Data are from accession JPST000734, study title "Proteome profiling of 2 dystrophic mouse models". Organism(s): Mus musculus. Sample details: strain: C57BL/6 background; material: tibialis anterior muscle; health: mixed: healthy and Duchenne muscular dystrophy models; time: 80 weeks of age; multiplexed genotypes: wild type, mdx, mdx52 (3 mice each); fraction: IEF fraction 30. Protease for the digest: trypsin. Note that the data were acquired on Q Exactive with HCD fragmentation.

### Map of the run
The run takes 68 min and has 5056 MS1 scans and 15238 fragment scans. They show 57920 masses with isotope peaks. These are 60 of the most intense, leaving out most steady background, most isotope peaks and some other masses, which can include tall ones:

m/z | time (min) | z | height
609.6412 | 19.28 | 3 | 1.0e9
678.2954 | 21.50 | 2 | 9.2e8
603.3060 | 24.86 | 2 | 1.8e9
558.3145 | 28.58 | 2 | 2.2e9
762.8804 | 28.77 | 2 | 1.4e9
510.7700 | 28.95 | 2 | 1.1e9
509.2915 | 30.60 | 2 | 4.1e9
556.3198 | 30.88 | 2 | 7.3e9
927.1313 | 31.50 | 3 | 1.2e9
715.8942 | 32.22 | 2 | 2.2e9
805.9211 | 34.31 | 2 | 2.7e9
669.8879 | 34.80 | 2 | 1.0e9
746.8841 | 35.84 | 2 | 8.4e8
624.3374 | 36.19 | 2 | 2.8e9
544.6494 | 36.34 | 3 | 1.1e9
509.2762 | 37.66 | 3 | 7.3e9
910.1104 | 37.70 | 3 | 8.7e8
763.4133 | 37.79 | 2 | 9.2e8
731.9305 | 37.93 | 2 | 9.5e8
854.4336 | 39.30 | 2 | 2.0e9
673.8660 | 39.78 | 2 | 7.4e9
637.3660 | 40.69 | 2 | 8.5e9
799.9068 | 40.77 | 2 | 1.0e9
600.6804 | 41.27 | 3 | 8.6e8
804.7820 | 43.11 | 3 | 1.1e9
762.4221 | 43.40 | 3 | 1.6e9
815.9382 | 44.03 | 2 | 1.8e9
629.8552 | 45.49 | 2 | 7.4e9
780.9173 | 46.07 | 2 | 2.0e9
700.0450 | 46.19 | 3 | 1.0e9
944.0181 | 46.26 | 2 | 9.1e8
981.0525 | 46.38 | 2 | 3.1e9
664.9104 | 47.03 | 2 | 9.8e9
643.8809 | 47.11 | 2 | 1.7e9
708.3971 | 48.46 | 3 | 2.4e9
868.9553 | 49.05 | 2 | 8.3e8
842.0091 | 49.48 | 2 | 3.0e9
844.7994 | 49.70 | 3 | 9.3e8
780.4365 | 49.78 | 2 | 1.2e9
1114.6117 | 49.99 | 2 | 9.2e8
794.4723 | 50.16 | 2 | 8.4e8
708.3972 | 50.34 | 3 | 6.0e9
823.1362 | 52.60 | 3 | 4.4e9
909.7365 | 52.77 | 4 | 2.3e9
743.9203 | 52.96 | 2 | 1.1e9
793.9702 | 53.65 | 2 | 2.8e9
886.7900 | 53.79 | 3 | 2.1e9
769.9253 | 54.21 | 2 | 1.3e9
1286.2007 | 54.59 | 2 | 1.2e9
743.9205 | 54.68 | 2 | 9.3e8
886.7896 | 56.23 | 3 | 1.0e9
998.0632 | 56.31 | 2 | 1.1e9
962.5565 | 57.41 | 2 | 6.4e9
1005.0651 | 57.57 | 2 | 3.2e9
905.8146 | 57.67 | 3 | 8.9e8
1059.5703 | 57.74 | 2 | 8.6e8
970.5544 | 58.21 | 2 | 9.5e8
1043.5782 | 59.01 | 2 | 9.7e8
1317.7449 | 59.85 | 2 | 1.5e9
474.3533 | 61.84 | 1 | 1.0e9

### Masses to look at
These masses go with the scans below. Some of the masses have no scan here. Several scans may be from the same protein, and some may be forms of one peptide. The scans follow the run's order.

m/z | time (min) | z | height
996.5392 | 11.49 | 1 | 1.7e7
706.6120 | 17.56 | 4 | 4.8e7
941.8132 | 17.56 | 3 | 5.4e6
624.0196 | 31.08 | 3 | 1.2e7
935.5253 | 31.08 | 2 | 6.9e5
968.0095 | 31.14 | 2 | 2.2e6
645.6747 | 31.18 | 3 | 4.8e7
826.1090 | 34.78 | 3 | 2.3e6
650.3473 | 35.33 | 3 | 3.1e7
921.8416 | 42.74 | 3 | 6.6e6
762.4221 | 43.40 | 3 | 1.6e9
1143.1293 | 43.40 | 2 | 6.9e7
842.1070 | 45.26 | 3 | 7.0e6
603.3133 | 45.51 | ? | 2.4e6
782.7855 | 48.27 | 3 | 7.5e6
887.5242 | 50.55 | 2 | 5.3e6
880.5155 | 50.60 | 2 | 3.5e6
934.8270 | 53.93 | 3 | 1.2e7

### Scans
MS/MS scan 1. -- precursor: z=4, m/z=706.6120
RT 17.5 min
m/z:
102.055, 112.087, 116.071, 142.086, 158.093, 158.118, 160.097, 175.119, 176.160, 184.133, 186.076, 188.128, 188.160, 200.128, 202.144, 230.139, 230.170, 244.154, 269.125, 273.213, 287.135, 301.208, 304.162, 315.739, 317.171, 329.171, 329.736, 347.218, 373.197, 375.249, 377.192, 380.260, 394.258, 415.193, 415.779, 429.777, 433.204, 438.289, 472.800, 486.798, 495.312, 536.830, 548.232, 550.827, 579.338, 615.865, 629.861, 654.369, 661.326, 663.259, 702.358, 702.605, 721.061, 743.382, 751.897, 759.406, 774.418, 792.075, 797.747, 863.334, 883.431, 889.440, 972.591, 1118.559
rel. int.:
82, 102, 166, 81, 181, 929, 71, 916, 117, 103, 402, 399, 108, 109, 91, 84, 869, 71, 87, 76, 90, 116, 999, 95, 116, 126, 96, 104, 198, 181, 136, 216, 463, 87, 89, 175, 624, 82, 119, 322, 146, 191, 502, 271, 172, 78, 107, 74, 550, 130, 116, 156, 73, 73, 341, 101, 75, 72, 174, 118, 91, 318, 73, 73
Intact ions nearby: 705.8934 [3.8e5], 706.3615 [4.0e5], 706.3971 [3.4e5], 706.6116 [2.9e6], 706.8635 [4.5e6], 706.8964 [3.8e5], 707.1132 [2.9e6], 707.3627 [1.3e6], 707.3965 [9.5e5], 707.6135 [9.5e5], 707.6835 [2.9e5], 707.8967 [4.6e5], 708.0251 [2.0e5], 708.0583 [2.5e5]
Peptide: (+229.16)-AK(+229.16)EANQGTEDTK(+229.16)AEDDEER
Confidence: very high, 99%
Alternatives: -
Source protein: Kelch-like protein 40 (Klhl40, Q9D783)
Fragment matches: 102.055 E immonium, 112.087 R-NH3 immonium, 158.093 y1-NH3, 175.119 y1, 230.170 whole tag, 273.213 a1, 287.135 y2-NH3, 301.208 b1, 304.162 y2, 329.736 b2++, 394.258 b3++, 415.193 y3-H2O, 429.777 b4++, 433.204 y3, 486.798 b5++, 548.232 y4, 550.827 b6++, 579.338 b7++, 629.861 b8++, 654.369 b12+++, 661.326 y9++, 663.259 y5, 702.358 precursor-NH3++++, 702.605 precursor-NH3++++ isotope, 721.061 b14+++, 743.382 b10-NH3++, 751.897 b10++, 759.406 b15+++, 797.747 b16+++, 863.334 y7, 972.591 b5

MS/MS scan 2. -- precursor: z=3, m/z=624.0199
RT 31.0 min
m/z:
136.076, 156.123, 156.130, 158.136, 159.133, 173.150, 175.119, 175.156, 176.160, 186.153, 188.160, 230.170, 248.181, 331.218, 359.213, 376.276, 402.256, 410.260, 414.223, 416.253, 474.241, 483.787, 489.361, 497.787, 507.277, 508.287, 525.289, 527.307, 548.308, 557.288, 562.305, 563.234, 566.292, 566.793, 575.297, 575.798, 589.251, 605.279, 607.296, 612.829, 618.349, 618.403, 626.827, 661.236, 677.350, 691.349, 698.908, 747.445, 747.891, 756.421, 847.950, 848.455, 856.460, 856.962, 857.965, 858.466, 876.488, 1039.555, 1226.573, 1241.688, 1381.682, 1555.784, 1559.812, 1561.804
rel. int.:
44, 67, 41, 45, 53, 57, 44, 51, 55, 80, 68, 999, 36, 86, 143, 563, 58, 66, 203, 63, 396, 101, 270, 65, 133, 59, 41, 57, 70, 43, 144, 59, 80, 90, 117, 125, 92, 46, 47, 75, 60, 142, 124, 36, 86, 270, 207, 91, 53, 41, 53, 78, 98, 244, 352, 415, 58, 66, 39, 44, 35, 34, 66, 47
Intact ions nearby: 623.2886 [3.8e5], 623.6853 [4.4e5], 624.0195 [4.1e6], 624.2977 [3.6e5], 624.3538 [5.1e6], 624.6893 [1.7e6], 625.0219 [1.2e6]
Peptide: (+229.16)-EDK(+229.16)YEEEIK(+229.16)
Confidence: very high, 99%
Alternatives: -
Source protein: Tropomyosin alpha-1 chain (Tpm1, P58771) (or a close relative)
Fragment matches: 136.076 Y immonium, 230.170 whole tag, 331.218 a1, 359.213 b1, 376.276 y1, 416.253 b3++, 474.241 b2, 489.361 y2, 497.787 b4++, 562.305 b5++, 618.349 precursor-NH3+++, 618.403 y3, 626.827 b6++, 691.349 b7++, 698.908 y7++, 747.445 y4, 747.891 b8++, 756.421 y8++, 876.488 y5, 1039.555 y6, 1381.682 b7

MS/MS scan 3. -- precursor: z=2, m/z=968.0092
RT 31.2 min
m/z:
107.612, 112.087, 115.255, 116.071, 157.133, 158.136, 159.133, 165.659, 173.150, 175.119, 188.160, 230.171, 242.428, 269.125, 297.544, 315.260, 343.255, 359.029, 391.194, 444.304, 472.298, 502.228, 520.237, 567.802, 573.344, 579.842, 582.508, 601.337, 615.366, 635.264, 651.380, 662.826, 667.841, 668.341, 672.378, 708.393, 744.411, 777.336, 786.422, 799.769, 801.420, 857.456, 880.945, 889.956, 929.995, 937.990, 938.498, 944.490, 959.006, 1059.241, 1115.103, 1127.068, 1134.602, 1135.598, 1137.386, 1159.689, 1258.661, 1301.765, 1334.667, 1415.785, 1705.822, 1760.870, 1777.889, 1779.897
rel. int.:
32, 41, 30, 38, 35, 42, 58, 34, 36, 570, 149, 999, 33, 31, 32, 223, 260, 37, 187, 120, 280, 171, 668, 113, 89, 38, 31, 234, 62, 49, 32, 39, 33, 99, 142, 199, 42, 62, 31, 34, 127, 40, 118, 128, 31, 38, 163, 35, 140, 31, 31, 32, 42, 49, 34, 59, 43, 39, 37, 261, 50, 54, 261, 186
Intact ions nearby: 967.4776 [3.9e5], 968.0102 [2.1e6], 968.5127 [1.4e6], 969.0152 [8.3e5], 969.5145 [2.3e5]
Peptide: (+229.16)-LEEAEK(+229.16)AADESER
Confidence: very high, 99%
Alternatives: -
Source protein: Tropomyosin alpha-1 chain (Tpm1, P58771) (or a close relative)
Fragment matches: 112.087 R-NH3 immonium, 175.119 y1, 230.171 whole tag, 315.260 a1, 343.255 b1, 391.194 y3, 444.304 a2, 472.298 b2, 502.228 y4-H2O, 520.237 y4, 567.802 y8++, 573.344 a3, 579.842 b6++, 601.337 b3, 615.366 b7++, 635.264 y5, 667.841 y10++, 672.378 b4, 708.393 b9++, 777.336 y7, 801.420 b5, 880.945 b12++, 959.006 precursor-H2O++, 1134.602 y8, 1135.598 y8 isotope, 1334.667 y10, 1415.785 b9

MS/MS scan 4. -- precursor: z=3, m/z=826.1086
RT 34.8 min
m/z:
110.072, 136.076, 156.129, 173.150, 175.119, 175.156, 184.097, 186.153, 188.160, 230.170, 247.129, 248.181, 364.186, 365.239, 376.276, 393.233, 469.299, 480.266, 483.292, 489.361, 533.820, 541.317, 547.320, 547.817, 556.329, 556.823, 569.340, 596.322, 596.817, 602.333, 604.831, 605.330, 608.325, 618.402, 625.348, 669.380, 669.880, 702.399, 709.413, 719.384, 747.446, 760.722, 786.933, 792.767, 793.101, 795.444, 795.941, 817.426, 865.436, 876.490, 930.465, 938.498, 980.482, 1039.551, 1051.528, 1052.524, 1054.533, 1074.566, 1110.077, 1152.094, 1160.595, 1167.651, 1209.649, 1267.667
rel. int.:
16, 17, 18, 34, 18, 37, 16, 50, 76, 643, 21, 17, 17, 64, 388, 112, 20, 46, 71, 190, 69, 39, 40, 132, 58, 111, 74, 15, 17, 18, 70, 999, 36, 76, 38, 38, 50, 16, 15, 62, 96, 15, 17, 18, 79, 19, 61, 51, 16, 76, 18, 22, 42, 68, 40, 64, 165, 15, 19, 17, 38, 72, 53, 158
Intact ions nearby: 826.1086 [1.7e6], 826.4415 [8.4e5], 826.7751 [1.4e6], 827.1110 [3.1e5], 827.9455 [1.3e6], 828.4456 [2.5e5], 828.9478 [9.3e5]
Compared with scan 2, the neutral mass is about 606.27 Da heavier. Recurring here: scan 2's y1, y2, y3, y4, y5 and y6. Moved by the same mass, divided by the ion's charge: that scan's b3++ to 719.384 (b7++ here), b5++ to 865.436 (b9++ here).
Peptide: (+229.16)-YSQK(+229.16)EDK(+100.02)YEEEIK(+229.16)
Confidence: high, 90%
Alternatives: -
Source protein: Tropomyosin alpha-1 chain (Tpm1, P58771) (or a close relative)
Fragment matches: 136.076 Y immonium, 230.170 whole tag, 365.239 a1, 376.276 y1, 393.233 b1, 480.266 b2, 483.292 b4++, 489.361 y2, 547.817 b5++, 596.322 b6-H2O++, 596.817 b6-NH3++, 602.333 internal K(+229.16)ED, 605.330 b6++, 608.325 b3, 618.402 y3, 702.399 internal SQK(+229.16)E, 719.384 b7++, 747.446 y4, 865.436 b9++, 876.490 y5, 1039.551 y6, 1209.649 b6, 1267.667 y7

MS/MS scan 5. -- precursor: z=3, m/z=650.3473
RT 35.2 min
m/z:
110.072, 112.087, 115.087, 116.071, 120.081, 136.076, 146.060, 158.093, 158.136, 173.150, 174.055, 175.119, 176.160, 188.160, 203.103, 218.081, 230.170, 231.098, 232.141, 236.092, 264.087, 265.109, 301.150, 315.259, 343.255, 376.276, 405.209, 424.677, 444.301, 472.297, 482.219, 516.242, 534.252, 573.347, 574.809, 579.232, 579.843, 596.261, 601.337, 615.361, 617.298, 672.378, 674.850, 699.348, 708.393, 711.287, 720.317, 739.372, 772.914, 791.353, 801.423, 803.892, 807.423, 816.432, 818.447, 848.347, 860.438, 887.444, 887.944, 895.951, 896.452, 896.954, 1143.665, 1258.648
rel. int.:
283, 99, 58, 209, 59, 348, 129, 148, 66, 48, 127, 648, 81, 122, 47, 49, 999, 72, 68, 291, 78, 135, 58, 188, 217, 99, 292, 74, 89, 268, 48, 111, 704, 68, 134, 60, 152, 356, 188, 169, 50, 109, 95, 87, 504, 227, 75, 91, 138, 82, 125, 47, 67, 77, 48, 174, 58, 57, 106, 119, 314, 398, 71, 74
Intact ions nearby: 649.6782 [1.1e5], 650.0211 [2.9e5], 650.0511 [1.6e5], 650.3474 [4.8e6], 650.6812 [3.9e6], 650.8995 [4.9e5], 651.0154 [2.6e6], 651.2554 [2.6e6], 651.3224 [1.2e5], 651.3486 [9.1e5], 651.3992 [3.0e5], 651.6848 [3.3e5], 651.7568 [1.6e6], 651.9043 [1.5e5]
Relative to scan 3, the neutral mass is about 14.02 Da heavier. The peaks in common include that scan's b2, b3, b4, b5, b6++, b7++, b9++ and y1. Moved by the same mass, divided by the ion's charge: scan 3's y3 to 405.209, y4 to 534.252, y7 to 791.353, y8++ to 574.809, y10++ to 674.850.
Peptide: (+229.16)-LEEAEK(+229.16)AADESE(+14.02)R
Confidence: high, 90%
Alternatives: -
Source protein: Tropomyosin alpha-1 chain (Tpm1, P58771) (or a close relative)
Fragment matches: 112.087 R-NH3 immonium, 158.093 y1-NH3, 175.119 y1, 203.103 internal SE(+14.02)-CO, 230.170 whole tag, 231.098 internal SE(+14.02), 301.150 y2-NH3, 315.259 a1, 343.255 b1, 405.209 y3, 444.301 a2, 472.297 b2, 516.242 y4-H2O, 534.252 y4, 573.347 a3, 574.809 y8++, 579.843 b6++, 601.337 b3, 615.361 b7++, 672.378 b4, 674.850 y10++, 708.393 b9++, 720.317 y6, 739.372 y11++, 772.914 b10++, 791.353 y7, 801.423 b5, 803.892 y12++, 807.423 b11-H2O++, 816.432 b11++

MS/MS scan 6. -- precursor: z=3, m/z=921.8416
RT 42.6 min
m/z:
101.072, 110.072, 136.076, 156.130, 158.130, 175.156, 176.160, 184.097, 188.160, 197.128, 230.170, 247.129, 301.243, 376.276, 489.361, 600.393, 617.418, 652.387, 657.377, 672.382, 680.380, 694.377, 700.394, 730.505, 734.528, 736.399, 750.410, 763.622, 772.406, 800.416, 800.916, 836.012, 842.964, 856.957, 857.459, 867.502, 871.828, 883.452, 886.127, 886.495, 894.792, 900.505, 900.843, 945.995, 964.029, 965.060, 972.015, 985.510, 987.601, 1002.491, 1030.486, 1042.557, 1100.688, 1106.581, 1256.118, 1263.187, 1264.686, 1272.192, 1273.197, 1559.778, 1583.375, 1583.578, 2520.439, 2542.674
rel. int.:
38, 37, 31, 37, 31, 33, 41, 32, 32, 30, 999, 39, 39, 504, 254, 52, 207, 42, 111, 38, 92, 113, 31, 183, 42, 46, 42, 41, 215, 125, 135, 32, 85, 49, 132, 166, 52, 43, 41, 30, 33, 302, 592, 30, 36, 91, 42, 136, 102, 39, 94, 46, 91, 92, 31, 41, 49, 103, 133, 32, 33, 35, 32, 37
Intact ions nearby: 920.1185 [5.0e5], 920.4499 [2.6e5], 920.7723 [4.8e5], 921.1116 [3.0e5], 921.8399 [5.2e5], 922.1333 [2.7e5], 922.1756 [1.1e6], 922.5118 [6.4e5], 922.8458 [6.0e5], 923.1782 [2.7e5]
Peptide: (+229.16)-AQK(+100.02)DEEK(+229.16)M(+15.99)EIQEIQLK(+229.16)
Confidence: high, 90%
Alternatives: -
Source protein: Tropomyosin alpha-1 chain (Tpm1, P58771)
Fragment matches: 101.072 Q immonium, 230.170 whole tag, 376.276 y1, 489.361 y2, 600.393 y3-NH3, 617.418 y3, 657.377 b3, 680.380 y9-NH3++, 694.377 b7++, 730.505 y4, 772.406 b4, 900.505 precursor-CH4SO+++, 900.843 precursor-CH4SO+++ isotope, 987.601 y6, 1002.491 a6, 1030.486 b6, 1100.688 y7

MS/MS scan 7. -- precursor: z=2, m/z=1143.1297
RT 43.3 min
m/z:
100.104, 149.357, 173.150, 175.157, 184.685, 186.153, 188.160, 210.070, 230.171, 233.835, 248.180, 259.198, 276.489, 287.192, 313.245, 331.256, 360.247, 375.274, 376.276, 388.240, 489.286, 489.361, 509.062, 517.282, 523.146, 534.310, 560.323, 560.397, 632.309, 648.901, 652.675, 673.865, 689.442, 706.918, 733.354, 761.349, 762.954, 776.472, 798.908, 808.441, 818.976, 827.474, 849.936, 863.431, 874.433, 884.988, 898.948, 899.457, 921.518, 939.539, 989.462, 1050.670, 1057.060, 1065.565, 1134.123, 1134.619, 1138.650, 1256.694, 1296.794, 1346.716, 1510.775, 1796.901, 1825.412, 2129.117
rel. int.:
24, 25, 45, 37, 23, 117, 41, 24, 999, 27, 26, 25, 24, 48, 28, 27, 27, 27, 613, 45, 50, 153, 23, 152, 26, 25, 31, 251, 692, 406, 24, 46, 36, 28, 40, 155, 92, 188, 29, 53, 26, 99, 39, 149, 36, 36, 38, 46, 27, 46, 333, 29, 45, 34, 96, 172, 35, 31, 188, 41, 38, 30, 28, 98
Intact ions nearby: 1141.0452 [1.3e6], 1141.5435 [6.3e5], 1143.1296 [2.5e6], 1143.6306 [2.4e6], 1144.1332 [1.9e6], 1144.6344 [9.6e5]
Peptide: (+229.16)-GTEDELDK(+229.16)YSEALK(+229.16)
Confidence: very high, 99%
Alternatives: -
Source protein: Tropomyosin alpha-1 chain (Tpm1, P58771) (or a close relative)
Fragment matches: 230.171 whole tag, 259.198 a1, 287.192 b1, 360.247 a2, 376.276 y1, 388.240 b2, 489.286 a3, 489.361 y2, 517.282 b3, 560.397 y3, 632.309 b4, 648.901 y7++, 673.865 b8++, 689.442 y4, 733.354 a5, 761.349 b5, 762.954 y9++, 776.472 y5, 798.908 b10++, 818.976 y10-NH3++, 827.474 y10++, 863.431 b11++, 874.433 b6, 884.988 y11++, 898.948 b12++, 899.457 b12++ isotope, 921.518 y6-H2O, 939.539 y6, 989.462 b7, 1134.123 precursor-H2O++, 1134.619 precursor-NH3++, 1296.794 y7, 1346.716 b8, 1796.901 b12

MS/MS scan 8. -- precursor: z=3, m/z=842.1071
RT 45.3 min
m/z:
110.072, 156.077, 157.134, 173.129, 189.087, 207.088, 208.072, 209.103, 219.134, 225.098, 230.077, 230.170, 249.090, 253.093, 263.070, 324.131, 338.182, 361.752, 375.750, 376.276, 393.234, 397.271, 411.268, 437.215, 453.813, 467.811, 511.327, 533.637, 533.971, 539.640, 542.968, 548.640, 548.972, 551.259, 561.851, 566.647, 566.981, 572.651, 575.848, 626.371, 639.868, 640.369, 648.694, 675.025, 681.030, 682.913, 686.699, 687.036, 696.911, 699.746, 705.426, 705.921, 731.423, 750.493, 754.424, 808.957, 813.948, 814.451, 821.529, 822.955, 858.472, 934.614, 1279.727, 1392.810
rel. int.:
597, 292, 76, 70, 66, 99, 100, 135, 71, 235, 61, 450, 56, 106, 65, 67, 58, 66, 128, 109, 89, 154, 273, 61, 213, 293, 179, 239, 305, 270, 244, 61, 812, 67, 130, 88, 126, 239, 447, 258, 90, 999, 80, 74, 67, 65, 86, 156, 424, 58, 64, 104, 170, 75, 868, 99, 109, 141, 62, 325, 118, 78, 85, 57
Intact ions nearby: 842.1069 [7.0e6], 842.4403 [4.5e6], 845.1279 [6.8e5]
Peptide: (+229.16)-YK(+229.16)AISEELDHALNDM(+15.99)TSI
Confidence: very high, 99%
Alternatives: -
Source protein: Tropomyosin alpha-1 chain (Tpm1, P58771)
Fragment matches: 110.072 H immonium, 189.087 internal TS, 209.103 internal HA, 219.134 y2, 225.098 internal DH-CO, 230.077 internal ND, 230.170 whole tag, 249.090 internal M(+15.99)T, 253.093 internal DH, 263.070 internal DM(+15.99), 324.131 internal DHA, 375.750 b2++, 393.234 b1, 411.268 b3++, 437.215 internal LDHA, 467.811 b4++, 511.327 b5++, 575.848 b6++, 640.369 b7++, 696.911 b8++, 750.493 b2, 754.424 b9++, 813.948 b10-H2O++, 814.451 b10-H2O++ isotope, 821.529 b3, 822.955 b10++, 858.472 b11++, 934.614 b4, 1279.727 b7, 1392.810 b8

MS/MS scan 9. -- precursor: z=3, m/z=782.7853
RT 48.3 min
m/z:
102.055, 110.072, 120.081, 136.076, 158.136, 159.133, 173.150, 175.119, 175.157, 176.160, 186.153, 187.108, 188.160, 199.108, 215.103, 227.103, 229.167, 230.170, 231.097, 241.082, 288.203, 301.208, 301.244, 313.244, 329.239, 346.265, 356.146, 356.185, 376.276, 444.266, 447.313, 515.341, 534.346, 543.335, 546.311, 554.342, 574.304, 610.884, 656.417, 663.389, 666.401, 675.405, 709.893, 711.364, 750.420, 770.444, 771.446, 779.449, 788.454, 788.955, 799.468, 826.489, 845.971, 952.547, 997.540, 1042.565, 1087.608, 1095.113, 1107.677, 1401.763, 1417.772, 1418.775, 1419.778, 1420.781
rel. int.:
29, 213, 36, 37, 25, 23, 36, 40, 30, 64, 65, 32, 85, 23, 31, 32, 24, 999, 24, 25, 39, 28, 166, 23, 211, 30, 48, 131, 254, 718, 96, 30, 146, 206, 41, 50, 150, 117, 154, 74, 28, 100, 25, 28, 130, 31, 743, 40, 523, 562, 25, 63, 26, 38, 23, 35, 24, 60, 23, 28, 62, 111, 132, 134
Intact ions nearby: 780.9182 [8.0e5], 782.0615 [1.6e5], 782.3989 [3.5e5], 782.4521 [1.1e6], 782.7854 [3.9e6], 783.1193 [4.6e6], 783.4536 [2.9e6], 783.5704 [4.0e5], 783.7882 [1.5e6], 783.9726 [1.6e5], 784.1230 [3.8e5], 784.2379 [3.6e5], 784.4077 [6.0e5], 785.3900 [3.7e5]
Peptide: (+229.16)-VDVLDPEELK(+229.16)SESAK(+229.16)
Confidence: very high, 99%
Alternatives: -
Source protein: Protein PBDC1 (Pbdc1, Q9D0B6)
Fragment matches: 102.055 E immonium, 187.108 internal DV-CO, 199.108 internal PE-CO, 215.103 internal DV, 227.103 internal PE, 230.170 whole tag, 301.244 a1, 329.239 b1, 356.146 internal PEE, 376.276 y1, 444.266 b2, 447.313 y2, 515.341 a3, 534.346 y3, 543.335 b3, 554.342 y6++, 610.884 y7++, 656.417 b4, 663.389 y4, 666.401 y8-H2O++, 675.405 y8++, 750.420 y5, 771.446 b5, 779.449 y10-H2O++, 788.454 y10++, 788.955 y10++ isotope, 826.489 internal PEELK(+229.16), 845.971 y11++, 997.540 b7, 1107.677 y6

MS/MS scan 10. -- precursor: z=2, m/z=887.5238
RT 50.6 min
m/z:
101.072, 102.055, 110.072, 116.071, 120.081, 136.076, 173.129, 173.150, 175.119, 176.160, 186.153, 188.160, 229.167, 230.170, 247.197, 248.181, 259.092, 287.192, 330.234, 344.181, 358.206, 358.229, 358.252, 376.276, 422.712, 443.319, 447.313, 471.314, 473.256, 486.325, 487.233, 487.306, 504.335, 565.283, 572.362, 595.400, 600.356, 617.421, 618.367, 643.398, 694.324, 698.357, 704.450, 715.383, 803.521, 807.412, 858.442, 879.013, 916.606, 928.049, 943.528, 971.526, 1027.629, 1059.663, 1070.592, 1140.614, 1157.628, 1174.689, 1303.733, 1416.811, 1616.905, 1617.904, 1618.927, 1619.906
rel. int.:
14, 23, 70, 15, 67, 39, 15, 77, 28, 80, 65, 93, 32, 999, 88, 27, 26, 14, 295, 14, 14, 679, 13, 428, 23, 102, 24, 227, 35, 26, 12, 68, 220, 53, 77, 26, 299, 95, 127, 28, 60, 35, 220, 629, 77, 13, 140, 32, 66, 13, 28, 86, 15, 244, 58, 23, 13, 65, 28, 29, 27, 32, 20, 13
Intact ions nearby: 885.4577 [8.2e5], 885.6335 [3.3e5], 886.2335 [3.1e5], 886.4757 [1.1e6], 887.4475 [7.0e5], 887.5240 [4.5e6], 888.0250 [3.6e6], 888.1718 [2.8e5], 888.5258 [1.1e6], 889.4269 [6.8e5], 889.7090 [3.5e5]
Peptide: (+229.16)-QLEDE(+14.02)LVSLQK(+229.16)
Confidence: high, 90%
Alternatives: -
Source protein: Tropomyosin alpha-1 chain (Tpm1, P58771)
Fragment matches: 101.072 Q immonium, 102.055 E immonium, 230.170 whole tag, 259.092 internal DE(+14.02), 330.234 a1, 358.229 b1, 376.276 y1, 443.319 a2, 471.314 b2, 486.325 y2-H2O, 487.306 y2-NH3, 504.335 y2, 572.362 a3, 600.356 b3, 617.421 y3, 698.357 b4-NH3, 704.450 y4, 715.383 b4, 803.521 y5, 858.442 b5, 879.013 precursor-NH3++, 916.606 y6, 943.528 a6, 971.526 b6, 1059.663 y7, 1070.592 b7, 1157.628 b8, 1174.689 y8, 1303.733 y9, 1416.811 y10

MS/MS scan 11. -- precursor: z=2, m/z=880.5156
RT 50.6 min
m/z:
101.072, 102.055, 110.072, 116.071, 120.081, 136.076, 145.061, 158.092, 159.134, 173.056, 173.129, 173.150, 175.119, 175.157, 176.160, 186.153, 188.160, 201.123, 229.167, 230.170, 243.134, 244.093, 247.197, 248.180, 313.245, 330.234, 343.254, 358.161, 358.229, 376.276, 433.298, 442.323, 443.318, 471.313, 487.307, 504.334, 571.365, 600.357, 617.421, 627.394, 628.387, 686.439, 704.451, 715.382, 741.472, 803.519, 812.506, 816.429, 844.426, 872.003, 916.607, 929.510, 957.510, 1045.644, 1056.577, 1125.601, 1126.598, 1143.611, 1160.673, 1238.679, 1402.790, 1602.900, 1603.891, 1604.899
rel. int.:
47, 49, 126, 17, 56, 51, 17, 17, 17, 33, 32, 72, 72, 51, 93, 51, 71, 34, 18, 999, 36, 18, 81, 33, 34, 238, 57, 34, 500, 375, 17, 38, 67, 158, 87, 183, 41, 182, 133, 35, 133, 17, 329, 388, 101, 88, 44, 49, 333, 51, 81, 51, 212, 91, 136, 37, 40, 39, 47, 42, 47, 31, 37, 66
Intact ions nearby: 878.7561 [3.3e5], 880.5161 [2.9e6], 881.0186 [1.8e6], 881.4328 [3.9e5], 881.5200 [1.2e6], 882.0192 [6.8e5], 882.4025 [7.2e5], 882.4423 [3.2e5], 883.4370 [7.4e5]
Compared with scan 10, this peptide measures about 14.02 Da lighter. The peaks in common include that scan's b3, b4, y1, y2, y3, y4, y5 and y6. Moved by the same mass: that scan's b5 to 844.426, b6 to 957.510, b7 to 1056.577, b8 to 1143.611, y7 to 1045.644.
Peptide: (+229.16)-QLEDELVSLQK(+229.16)
Confidence: very high, 99%
Alternatives: -
Source protein: Tropomyosin alpha-1 chain (Tpm1, P58771)
Fragment matches: 101.072 Q immonium, 102.055 E immonium, 173.129 internal SL-CO, 201.123 internal SL, 230.170 whole tag, 243.134 internal LE, 330.234 a1, 358.161 internal LED, 358.229 b1, 376.276 y1, 443.318 a2, 471.313 b2, 487.307 y2-NH3, 504.334 y2, 600.357 b3, 617.421 y3, 686.439 y4-H2O, 704.451 y4, 715.382 b4, 803.519 y5, 816.429 a5, 844.426 b5, 872.003 precursor-NH3++, 916.607 y6, 929.510 a6, 957.510 b6, 1045.644 y7, 1056.577 b7, 1125.601 b8-H2O, 1126.598 b8-H2O isotope, 1143.611 b8, 1160.673 y8, 1238.679 b9-H2O, 1402.790 y10

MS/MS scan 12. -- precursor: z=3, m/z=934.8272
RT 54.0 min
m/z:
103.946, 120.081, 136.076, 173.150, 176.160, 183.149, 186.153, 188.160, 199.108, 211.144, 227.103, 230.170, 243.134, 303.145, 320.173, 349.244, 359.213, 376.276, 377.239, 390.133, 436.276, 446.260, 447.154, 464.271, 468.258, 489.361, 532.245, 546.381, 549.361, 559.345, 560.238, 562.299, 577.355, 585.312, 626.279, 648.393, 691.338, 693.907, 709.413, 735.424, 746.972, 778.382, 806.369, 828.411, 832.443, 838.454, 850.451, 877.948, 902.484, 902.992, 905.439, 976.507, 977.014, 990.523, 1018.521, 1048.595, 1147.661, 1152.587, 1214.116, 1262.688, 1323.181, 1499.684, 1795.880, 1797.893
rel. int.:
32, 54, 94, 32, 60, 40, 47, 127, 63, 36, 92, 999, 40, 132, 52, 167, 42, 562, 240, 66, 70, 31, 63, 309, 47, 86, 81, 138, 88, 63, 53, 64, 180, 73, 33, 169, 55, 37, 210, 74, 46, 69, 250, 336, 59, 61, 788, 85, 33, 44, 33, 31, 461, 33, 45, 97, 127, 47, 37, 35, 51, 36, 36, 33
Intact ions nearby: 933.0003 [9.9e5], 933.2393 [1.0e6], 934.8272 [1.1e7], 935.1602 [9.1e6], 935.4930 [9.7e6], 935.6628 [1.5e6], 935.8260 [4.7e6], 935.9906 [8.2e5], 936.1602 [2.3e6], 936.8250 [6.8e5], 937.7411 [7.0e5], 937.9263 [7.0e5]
Peptide: (+229.16)-FSIASDYRLEEDVLPEM(+31.99)GIK(+229.16)
Confidence: high, 90%
Alternatives: -
Source protein: Serine (or cysteine) peptidase inhibitor, clade A, member 3K (Serpina3k, A0A0R4J0I1)
Fragment matches: 120.081 F immonium, 136.076 Y immonium, 183.149 internal LP-CO, 199.108 internal PE-CO, 211.144 internal LP, 227.103 internal PE, 230.170 whole tag, 243.134 internal LE, 320.173 internal YR, 349.244 a1, 376.276 y1, 377.239 b1, 390.133 internal PEM(+31.99), 436.276 a2, 446.260 b2-H2O, 447.154 internal PEM(+31.99)G, 464.271 b2, 468.258 y6++, 489.361 y2, 546.381 y3, 549.361 a3, 559.345 b3-H2O, 560.238 internal PEM(+31.99)GI, 562.299 internal YRLE, 577.355 b3, 585.312 b8++, 648.393 b4, 709.413 y4, 735.424 b5, 828.411 b12++, 832.443 b6-H2O, 838.454 y5, 850.451 b6, 877.948 b13++, 977.014 y14++, 1048.595 y7, 1147.661 y8, 1152.587 b8-NH3, 1262.688 y9

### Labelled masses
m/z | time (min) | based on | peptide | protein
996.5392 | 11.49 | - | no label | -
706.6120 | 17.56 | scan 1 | (+229.16)-AK(+229.16)EANQGTEDTK(+229.16)AEDDEER | Klhl40
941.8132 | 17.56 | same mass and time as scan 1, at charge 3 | (+229.16)-AK(+229.16)EANQGTEDTK(+229.16)AEDDEER | Klhl40
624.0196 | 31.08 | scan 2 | (+229.16)-EDK(+229.16)YEEEIK(+229.16) | Tpm1 (or a close relative)
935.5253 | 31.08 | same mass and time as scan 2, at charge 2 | (+229.16)-EDK(+229.16)YEEEIK(+229.16) | Tpm1 (or a close relative)
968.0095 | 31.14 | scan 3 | (+229.16)-LEEAEK(+229.16)AADESER | Tpm1 (or a close relative)
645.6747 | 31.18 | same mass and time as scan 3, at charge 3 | (+229.16)-LEEAEK(+229.16)AADESER | Tpm1 (or a close relative)
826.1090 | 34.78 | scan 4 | (+229.16)-YSQK(+229.16)EDK(+100.02)YEEEIK(+229.16) | Tpm1 (or a close relative)
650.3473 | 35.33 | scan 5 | (+229.16)-LEEAEK(+229.16)AADESE(+14.02)R | Tpm1 (or a close relative)
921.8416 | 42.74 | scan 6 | (+229.16)-AQK(+100.02)DEEK(+229.16)M(+15.99)EIQEIQLK(+229.16) | Tpm1
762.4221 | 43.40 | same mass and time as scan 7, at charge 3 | (+229.16)-GTEDELDK(+229.16)YSEALK(+229.16) | Tpm1 (or a close relative)
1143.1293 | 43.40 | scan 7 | (+229.16)-GTEDELDK(+229.16)YSEALK(+229.16) | Tpm1 (or a close relative)
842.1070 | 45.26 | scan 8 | (+229.16)-YK(+229.16)AISEELDHALNDM(+15.99)TSI | Tpm1
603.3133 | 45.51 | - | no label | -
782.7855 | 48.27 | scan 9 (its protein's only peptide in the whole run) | (+229.16)-VDVLDPEELK(+229.16)SESAK(+229.16) | Pbdc1 (rests on one peptide)
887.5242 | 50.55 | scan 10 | (+229.16)-QLEDE(+14.02)LVSLQK(+229.16) | Tpm1
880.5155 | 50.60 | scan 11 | (+229.16)-QLEDELVSLQK(+229.16) | Tpm1
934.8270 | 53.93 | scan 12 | (+229.16)-FSIASDYRLEEDVLPEM(+31.99)GIK(+229.16) | Serpina3k

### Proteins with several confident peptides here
- Scans 2, 3, 4, 5, 6, 7, 8, 10 and 11: 7 peptides of Tropomyosin alpha-1 chain (Tpm1, P58771). These scans cover residues 38-48, 52-65, 113-125, 134-149, 214-226 and 267-284 of its 284 residues. 4 of the peptides could also come from a close relative.